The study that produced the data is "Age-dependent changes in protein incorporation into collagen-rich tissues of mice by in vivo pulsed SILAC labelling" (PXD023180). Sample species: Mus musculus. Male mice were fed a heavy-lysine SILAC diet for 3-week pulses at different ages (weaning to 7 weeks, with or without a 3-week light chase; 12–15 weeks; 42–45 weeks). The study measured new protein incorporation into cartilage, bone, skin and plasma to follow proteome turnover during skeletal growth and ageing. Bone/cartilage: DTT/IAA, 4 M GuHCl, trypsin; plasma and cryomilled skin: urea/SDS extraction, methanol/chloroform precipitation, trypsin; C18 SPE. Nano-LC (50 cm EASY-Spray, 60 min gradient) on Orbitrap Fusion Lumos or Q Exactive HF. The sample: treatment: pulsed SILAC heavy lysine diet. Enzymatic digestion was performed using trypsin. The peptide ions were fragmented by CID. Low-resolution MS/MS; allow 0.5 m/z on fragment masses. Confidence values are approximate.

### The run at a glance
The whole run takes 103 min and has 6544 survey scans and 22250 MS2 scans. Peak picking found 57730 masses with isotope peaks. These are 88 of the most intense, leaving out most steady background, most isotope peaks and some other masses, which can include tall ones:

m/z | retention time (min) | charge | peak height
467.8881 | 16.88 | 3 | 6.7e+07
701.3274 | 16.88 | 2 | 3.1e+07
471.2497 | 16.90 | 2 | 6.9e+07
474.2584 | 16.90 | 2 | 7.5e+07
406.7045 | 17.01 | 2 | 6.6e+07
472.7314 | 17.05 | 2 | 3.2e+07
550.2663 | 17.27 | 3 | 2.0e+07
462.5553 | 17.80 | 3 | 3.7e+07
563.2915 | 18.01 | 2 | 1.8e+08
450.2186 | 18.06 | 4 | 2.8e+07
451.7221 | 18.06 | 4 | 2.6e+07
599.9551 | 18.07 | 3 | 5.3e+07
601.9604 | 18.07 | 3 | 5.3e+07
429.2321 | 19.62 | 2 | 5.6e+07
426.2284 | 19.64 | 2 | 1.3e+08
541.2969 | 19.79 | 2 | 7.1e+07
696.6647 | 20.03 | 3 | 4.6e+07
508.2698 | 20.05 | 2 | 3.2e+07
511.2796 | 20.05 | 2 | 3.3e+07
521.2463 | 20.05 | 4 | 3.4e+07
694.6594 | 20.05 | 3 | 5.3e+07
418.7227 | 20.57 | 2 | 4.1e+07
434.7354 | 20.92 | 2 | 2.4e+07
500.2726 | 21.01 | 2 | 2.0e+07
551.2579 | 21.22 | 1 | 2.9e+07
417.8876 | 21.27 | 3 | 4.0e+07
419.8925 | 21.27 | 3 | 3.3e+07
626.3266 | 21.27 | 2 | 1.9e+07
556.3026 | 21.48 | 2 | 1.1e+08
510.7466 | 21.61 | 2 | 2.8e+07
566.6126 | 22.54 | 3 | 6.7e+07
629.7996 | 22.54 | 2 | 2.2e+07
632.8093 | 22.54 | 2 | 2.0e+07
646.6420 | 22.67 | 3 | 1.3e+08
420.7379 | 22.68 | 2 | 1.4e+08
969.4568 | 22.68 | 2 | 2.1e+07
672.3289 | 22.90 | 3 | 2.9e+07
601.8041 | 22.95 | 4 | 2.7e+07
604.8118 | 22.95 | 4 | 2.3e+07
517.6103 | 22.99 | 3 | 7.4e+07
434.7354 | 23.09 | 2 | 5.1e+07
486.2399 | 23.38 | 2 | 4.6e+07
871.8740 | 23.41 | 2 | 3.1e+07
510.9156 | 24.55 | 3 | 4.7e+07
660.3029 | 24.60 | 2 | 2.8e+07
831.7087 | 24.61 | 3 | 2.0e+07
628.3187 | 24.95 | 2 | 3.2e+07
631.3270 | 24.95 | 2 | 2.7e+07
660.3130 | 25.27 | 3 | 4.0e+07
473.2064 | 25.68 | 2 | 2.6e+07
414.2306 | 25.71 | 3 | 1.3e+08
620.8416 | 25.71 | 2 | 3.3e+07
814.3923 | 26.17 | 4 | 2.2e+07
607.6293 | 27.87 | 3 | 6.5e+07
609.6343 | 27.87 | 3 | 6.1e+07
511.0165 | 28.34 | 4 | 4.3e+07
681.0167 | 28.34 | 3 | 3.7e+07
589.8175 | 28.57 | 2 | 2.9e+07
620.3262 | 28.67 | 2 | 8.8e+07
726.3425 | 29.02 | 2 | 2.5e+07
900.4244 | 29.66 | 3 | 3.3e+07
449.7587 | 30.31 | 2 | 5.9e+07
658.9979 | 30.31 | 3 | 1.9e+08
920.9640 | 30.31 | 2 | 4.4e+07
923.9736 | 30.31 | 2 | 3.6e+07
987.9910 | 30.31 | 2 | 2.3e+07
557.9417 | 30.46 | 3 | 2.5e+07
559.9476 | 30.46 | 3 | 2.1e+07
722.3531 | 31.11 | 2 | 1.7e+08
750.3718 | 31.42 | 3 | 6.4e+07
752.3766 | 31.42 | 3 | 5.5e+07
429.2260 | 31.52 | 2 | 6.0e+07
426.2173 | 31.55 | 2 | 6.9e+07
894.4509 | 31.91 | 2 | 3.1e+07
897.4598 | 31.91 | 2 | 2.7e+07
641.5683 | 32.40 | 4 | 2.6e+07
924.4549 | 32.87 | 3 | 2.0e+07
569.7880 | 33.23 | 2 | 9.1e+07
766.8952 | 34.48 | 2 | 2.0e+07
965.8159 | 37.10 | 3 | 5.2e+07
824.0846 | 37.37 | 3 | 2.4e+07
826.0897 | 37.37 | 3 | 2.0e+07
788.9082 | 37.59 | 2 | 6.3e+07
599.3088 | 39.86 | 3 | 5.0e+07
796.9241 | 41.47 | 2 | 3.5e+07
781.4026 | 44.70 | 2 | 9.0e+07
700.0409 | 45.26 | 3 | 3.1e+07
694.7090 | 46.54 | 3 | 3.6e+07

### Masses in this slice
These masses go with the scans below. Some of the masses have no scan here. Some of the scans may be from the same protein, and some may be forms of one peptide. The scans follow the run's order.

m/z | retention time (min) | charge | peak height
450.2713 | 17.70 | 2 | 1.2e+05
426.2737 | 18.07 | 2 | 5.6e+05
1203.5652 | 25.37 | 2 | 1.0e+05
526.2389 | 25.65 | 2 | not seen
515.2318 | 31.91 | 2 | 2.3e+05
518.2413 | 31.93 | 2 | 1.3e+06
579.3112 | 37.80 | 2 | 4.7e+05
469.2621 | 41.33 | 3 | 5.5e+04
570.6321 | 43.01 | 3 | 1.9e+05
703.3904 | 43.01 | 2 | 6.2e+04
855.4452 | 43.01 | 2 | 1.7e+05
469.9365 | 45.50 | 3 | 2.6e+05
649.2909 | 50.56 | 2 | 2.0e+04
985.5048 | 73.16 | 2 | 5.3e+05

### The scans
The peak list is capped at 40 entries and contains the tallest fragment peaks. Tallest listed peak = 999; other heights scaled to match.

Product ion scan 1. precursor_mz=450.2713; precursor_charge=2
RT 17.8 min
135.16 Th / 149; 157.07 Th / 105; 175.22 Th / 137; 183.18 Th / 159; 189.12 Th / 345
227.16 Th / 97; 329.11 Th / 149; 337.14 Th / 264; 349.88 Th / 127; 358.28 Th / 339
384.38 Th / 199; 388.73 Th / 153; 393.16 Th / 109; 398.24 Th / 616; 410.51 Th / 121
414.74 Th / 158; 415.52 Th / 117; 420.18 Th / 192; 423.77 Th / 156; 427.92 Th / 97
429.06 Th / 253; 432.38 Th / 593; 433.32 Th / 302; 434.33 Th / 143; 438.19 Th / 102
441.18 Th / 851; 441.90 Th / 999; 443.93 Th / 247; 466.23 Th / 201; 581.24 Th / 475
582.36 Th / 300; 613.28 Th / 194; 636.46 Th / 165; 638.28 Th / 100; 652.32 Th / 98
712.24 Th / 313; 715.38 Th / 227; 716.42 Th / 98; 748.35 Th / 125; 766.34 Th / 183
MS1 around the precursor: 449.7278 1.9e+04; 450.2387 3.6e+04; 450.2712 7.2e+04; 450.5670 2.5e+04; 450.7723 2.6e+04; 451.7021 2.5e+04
Call: ALK(+6)DAQNK(+6)
Certainty: 98%
Alternatives: n/a
Source protein: Keratin, type II cytoskeletal 1 (Krt1, P04104) (or a close relative)
What each peak is: y_1-H2O 135.16; a_2 157.07; y_6++ 358.28; y_7++ 414.74; prec-H2O++ 441.18; y_4 466.23; y_5 581.24; y_6 715.38; y_6 13C 716.42

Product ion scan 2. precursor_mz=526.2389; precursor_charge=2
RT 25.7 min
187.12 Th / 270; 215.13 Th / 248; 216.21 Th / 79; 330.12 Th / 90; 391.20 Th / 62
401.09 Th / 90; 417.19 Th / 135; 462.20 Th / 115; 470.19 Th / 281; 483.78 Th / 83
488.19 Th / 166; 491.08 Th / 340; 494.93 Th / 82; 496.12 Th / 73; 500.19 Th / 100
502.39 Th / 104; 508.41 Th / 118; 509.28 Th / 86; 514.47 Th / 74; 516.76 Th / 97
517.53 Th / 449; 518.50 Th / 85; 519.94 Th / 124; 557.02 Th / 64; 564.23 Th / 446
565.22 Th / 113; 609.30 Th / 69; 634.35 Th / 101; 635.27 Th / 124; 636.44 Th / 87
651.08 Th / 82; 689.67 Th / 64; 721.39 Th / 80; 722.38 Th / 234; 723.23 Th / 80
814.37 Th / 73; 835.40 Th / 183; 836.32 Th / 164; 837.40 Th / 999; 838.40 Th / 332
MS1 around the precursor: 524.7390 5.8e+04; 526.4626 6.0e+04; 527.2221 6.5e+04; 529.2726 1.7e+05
Call: DVDSAYM(ox)TK(+6)
Certainty: 99%
Alternatives: n/a
Source protein: Keratin, type II cytoskeletal 1 (Krt1, P04104) (or a close relative)
What each peak is: a_2 187.12; b_2 215.13; b_3 330.12; y_3 401.09; b_4 417.19; b_5-H2O 470.19; b_5 488.19; prec-H2O++ 517.53; y_4 564.23; y_4 13C 565.22; y_5 635.27; y_6 722.38; y_6 13C 723.23; y_7 837.40; y_7 13C 838.40

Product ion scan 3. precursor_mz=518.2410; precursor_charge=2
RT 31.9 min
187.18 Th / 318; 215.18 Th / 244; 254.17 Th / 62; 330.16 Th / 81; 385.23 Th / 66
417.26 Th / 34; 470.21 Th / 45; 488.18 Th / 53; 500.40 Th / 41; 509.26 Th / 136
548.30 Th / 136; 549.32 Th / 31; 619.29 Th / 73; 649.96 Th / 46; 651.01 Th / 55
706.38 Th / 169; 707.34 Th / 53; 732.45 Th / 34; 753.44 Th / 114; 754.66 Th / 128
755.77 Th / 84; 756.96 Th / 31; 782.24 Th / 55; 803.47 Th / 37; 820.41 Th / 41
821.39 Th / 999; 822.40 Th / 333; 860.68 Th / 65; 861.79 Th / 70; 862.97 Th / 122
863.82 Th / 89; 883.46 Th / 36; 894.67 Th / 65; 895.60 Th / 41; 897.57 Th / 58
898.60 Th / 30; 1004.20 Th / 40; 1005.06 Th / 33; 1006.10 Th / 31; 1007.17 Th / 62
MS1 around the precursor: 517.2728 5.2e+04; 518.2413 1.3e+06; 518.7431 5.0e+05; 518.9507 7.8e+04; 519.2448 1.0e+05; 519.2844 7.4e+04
Relative to scan 2, this peptide measures about 16.00 Da lighter. The peaks in common include scan 2's b_2, b_3, b_4 and b_5. Moved by the same mass: that scan's y_3 to 385.23, y_4 to 548.30, y_5 to 619.29, y_6 to 706.38, y_7 to 821.39.
Call: DVDSAYMTK(+6)
Certainty: 99%
Alternatives: n/a
Source protein: Keratin, type II cytoskeletal 1 (Krt1, P04104) (or a close relative)
What each peak is: a_2 187.18; b_2 215.18; y_2 254.17; b_3 330.16; y_3 385.23; b_4 417.26; b_5-H2O 470.21; b_5 488.18; prec-H2O++ 509.26; y_4 548.30; y_4 13C 549.32; y_5 619.29; y_6 706.38; y_6 13C 707.34; b_7 782.24; y_7-H2O 803.47; y_7 821.39; y_7 13C 822.40; b_8 883.46

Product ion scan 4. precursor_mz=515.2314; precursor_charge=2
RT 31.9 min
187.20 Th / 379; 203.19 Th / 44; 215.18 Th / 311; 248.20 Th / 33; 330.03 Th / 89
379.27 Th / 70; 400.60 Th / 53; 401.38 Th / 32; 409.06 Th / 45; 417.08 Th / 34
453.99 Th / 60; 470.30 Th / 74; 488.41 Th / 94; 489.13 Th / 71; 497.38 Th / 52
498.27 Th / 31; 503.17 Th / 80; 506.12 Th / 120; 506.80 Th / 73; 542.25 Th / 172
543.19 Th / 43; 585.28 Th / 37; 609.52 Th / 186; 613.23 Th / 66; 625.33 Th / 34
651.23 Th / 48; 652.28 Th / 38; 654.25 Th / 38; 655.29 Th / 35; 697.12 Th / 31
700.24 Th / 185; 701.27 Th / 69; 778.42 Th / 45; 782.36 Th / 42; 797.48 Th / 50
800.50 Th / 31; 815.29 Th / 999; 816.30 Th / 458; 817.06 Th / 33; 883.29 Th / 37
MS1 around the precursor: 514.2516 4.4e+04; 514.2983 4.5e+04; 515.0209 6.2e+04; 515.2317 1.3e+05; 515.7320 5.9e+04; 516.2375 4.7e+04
Against scan 3, the neutral mass is about 6.02 Da lighter. The peaks in common include scan 3's b_2, b_3, b_4, b_5, b_7 and b_8. Shifted by that mass: scan 3's y_2 to 248.20, y_3 to 379.27, y_4 to 542.25, y_5 to 613.23, y_6 to 700.24.
Call: DVDSAYMTK
Certainty: 99%
Alternatives: n/a
Source protein: Keratin, type II cytoskeletal 1 (Krt1, P04104) (or a close relative)
What each peak is: a_2 187.20; b_2 215.18; y_2 248.20; b_3 330.03; y_3 379.27; b_4 417.08; b_5-H2O 470.30; b_5 488.41; prec-H2O++ 506.12; y_4 542.25; y_4 13C 543.19; y_5 613.23; b_6 651.23; y_6 700.24; y_6 13C 701.27; b_7 782.36; y_7 815.29; y_7 13C 816.30; b_8 883.29

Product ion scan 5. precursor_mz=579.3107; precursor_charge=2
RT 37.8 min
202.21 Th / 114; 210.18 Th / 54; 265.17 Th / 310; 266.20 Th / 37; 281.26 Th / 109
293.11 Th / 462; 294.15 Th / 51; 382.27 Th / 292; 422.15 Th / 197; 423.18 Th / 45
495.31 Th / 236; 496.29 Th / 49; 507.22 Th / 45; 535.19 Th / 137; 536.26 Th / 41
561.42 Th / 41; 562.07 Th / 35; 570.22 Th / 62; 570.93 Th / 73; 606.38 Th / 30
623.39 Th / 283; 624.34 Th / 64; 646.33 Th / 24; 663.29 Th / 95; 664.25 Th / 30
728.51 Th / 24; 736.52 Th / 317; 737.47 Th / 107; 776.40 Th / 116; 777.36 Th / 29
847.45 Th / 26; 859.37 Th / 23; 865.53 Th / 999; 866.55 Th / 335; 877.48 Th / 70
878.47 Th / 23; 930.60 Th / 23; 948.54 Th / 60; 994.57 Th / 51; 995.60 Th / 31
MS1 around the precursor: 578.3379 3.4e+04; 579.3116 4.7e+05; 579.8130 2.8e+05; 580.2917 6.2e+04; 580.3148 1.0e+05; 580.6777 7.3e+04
Call: YEELQITAGK(+6)
Certainty: 99%
Alternatives: n/a
Source protein: Keratin, type II cytoskeletal 1 (Krt1, P04104) (or a close relative)
What each peak is: y_2 210.18; a_2 265.17; y_3 281.26; b_2 293.11; y_4 382.27; b_3 422.15; b_3 13C 423.18; y_5 495.31; y_5 13C 496.29; a_4 507.22; b_4 535.19; b_4 13C 536.26; y_6-NH3 606.38; y_6 623.39; y_6 13C 624.34; b_5-NH3 646.33; b_5 663.29; b_5 13C 664.25; y_7 736.52; y_7 13C 737.47; b_6 776.40; b_6 13C 777.36; y_8-H2O 847.45; b_7-H2O 859.37; y_8 865.53; y_8 13C 866.55; b_7 877.48; b_7 13C 878.47; b_8-H2O 930.60; b_8 948.54; y_9 994.57; y_9 13C 995.60

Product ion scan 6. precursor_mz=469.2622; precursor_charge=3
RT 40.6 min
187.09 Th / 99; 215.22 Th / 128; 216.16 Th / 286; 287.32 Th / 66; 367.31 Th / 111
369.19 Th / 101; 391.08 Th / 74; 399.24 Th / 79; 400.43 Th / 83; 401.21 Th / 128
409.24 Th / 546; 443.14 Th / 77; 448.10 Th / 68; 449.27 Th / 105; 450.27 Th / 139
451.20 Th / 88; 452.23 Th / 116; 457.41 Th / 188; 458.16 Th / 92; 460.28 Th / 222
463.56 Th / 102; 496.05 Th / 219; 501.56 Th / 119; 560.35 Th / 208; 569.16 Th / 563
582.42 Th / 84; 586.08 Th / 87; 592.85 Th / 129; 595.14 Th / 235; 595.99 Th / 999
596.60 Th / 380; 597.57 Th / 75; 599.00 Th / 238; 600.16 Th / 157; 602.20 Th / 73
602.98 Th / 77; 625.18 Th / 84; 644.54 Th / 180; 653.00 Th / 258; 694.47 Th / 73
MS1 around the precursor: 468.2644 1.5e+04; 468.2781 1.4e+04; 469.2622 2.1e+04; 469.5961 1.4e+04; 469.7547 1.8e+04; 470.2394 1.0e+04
Call: TNAENEFVTIK(+6)K(+6)
Certainty: 99%
Alternatives: n/a
Source protein: Keratin, type II cytoskeletal 1 (Krt1, P04104) (or a close relative)
What each peak is: b_2 216.16; b_4-NH3 399.24; y_3 400.43; prec-H2O+++ 463.56; y_8++ 496.05; y_4 501.56; y_9++ or b_10++ 560.35; y_5-H2O 582.42; y_10++ 595.99; y_11++ 653.00

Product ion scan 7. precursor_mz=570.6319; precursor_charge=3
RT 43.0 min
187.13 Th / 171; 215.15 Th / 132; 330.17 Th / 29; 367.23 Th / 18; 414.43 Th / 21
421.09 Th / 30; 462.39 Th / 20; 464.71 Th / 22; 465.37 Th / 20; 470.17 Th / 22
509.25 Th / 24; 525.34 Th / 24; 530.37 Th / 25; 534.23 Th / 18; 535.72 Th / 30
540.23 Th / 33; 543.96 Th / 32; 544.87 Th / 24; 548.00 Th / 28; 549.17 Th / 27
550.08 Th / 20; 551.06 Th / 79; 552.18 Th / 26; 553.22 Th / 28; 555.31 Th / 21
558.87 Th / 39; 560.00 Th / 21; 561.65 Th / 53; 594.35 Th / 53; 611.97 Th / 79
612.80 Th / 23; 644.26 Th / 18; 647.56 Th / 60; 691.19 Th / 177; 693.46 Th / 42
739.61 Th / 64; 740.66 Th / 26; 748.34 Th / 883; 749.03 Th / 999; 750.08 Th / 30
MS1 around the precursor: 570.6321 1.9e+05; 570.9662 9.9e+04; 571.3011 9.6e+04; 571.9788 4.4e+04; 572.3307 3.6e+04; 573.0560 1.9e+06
Call: DVDSAYMTK(+6)VELQAK(+6)
Certainty: 99%
Alternatives: n/a
Source protein: Keratin, type II cytoskeletal 1 (Krt1, P04104) (or a close relative)
What each peak is: a_2 187.13; b_2 215.15; b_3 330.17; y_7++ 414.43; y_4 465.37; b_5-H2O 470.17; b_9++ 509.25; y_9++ 530.37; b_10++ 558.87; y_5 594.35; y_10++ 611.97; y_11++ 647.56; y_12++ 691.19; y_6 693.46; y_13++ 748.34

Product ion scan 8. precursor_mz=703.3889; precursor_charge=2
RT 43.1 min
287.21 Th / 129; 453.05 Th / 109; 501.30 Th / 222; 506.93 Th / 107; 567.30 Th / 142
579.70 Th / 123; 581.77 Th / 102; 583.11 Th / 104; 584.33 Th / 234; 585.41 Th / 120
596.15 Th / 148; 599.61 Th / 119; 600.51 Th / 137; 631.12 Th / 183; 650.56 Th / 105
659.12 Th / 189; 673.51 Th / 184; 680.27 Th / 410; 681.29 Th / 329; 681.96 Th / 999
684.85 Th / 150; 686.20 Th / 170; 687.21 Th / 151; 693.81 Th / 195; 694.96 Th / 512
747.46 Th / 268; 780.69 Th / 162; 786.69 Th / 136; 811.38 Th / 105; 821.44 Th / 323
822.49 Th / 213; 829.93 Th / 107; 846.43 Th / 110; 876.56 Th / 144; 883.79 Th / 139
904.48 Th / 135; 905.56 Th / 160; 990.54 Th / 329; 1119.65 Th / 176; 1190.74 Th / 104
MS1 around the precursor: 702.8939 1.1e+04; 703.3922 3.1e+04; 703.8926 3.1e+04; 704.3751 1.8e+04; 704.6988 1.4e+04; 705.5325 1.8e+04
Call: TNAENEFVTIK(+6)K(+6)
Certainty: 99%
Alternatives: n/a
Source protein: Keratin, type II cytoskeletal 1 (Krt1, P04104) (or a close relative)
What each peak is: y_2 or b_3 287.21; y_4 501.30; y_10++ 596.15; y_5 600.51; b_6 659.12; y_6 747.46; y_7 876.56; b_8 905.56; y_8 990.54; y_9 or b_10 1119.65; y_10 1190.74

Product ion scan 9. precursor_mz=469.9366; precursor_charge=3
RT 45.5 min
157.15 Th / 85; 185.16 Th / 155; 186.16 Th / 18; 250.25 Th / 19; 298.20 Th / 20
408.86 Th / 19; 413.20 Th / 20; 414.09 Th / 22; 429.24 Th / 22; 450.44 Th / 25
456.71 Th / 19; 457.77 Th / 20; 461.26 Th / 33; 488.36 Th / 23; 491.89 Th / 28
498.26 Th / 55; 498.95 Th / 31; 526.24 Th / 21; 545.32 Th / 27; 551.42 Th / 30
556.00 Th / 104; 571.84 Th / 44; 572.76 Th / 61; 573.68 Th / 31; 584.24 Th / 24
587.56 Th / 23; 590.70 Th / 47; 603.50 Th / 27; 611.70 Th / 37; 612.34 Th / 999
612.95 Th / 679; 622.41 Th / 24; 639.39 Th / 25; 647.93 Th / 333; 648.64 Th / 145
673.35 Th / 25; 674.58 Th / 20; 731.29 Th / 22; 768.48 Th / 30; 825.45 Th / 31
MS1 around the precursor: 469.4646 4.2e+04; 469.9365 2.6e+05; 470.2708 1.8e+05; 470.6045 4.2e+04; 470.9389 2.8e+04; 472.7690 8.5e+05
Call: LALDMEIATYK(+6)K(+6)
Certainty: 99%
Alternatives: n/a
Source protein: Keratin, type II cytoskeletal 1 (Krt1, P04104) (or a close relative)
What each peak is: a_2 157.15; b_2 185.16; b_3 298.20; b_4 413.20; b_8++ 429.24; y_3 450.44; y_8++ 498.26; b_5-H2O 526.24; y_4 551.42; y_9++ 556.00; y_10++ 612.34; y_5 622.41; y_11++ 647.93; b_6 673.35

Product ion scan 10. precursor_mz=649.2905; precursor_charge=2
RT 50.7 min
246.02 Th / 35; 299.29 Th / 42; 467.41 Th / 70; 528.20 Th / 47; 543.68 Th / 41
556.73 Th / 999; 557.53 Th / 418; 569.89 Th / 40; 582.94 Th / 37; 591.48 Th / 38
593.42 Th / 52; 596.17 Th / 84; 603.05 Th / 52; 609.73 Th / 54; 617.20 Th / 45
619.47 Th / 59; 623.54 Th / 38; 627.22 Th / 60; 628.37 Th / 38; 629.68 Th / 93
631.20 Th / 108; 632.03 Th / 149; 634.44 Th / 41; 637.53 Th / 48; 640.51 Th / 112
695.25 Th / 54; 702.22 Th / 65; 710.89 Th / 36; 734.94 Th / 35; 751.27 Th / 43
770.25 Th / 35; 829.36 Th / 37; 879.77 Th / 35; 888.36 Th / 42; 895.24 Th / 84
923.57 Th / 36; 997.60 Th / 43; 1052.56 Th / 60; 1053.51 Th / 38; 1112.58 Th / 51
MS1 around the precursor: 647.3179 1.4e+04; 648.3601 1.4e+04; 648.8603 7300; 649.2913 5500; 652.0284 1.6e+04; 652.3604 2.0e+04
Call: NMQ(deam)DLVEEYR
Certainty: 60%
Alternatives: N(deam)MQDLVEEYR (confidence 5%)
Source protein: Keratin, type II cytoskeletal 1 (Krt1, P04104) (or a close relative), if the peptide is right
What each peak is (top candidate): b_2 246.02; y_4 596.17; b_5 603.05; prec-H2O++ 640.51; y_5 695.25; b_6 702.22; y_7 923.57; y_8 1052.56; y_8 13C 1053.51

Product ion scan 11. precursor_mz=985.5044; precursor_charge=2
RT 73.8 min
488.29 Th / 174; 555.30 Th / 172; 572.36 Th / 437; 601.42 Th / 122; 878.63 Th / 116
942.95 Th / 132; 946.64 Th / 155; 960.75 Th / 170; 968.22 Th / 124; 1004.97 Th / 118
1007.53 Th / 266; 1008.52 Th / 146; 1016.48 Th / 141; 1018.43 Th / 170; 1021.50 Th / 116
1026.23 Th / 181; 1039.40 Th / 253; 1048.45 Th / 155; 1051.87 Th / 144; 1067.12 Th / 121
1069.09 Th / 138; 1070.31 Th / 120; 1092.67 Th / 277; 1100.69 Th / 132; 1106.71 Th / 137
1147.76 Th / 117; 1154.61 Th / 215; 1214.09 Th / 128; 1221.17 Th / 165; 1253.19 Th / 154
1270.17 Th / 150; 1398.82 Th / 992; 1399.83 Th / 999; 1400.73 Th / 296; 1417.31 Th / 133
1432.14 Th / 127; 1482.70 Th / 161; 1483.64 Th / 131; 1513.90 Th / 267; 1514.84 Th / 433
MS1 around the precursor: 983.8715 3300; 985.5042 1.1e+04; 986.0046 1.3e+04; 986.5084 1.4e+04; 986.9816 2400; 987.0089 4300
Call: TQNLDPFFENYISILR
Certainty: 90%
Alternatives: n/a
Source protein: Keratin, type II cytoskeletal 1 (Krt1, P04104) (or a close relative)
What each peak is: y_4 488.29; b_5-NH3 555.30; b_5 572.36; y_5 601.42; y_7 878.63; y_8 1007.53; y_8 13C 1008.52; b_9 1092.67; y_9 1154.61; y_11 1398.82; y_11 13C 1399.83; b_12 1482.70; b_12 13C 1483.64; y_12 1513.90

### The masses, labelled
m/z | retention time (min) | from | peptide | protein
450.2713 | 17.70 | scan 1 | ALK(+6)DAQNK(+6) | Krt1 (or a close relative)
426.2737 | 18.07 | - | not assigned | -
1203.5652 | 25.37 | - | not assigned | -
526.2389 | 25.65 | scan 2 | DVDSAYM(ox)TK(+6) | Krt1 (or a close relative)
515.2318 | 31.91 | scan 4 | DVDSAYMTK | Krt1 (or a close relative)
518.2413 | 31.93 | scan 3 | DVDSAYMTK(+6) | Krt1 (or a close relative)
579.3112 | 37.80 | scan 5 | YEELQITAGK(+6) | Krt1 (or a close relative)
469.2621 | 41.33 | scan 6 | TNAENEFVTIK(+6)K(+6) | Krt1 (or a close relative)
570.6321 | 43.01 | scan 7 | DVDSAYMTK(+6)VELQAK(+6) | Krt1 (or a close relative)
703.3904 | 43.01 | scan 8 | TNAENEFVTIK(+6)K(+6) | Krt1 (or a close relative)
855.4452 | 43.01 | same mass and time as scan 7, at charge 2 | DVDSAYMTK(+6)VELQAK(+6) | Krt1 (or a close relative)
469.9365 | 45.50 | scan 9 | LALDMEIATYK(+6)K(+6) | Krt1 (or a close relative)
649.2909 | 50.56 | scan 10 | NMQ(deam)DLVEEYR (uncertain) | Krt1 (or a close relative), if the peptide is right
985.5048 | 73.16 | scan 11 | TQNLDPFFENYISILR | Krt1 (or a close relative)

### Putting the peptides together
- Scans 1, 2, 3, 4, 5, 6, 7, 8, 9 and 11: 7 peptides of Keratin, type II cytoskeletal 1 (Krt1, P04104). These scans cover residues 232-247, 286-312, 385-394, 444-451 and 481-492 of its 637 residues. Scan 10 may belong here too.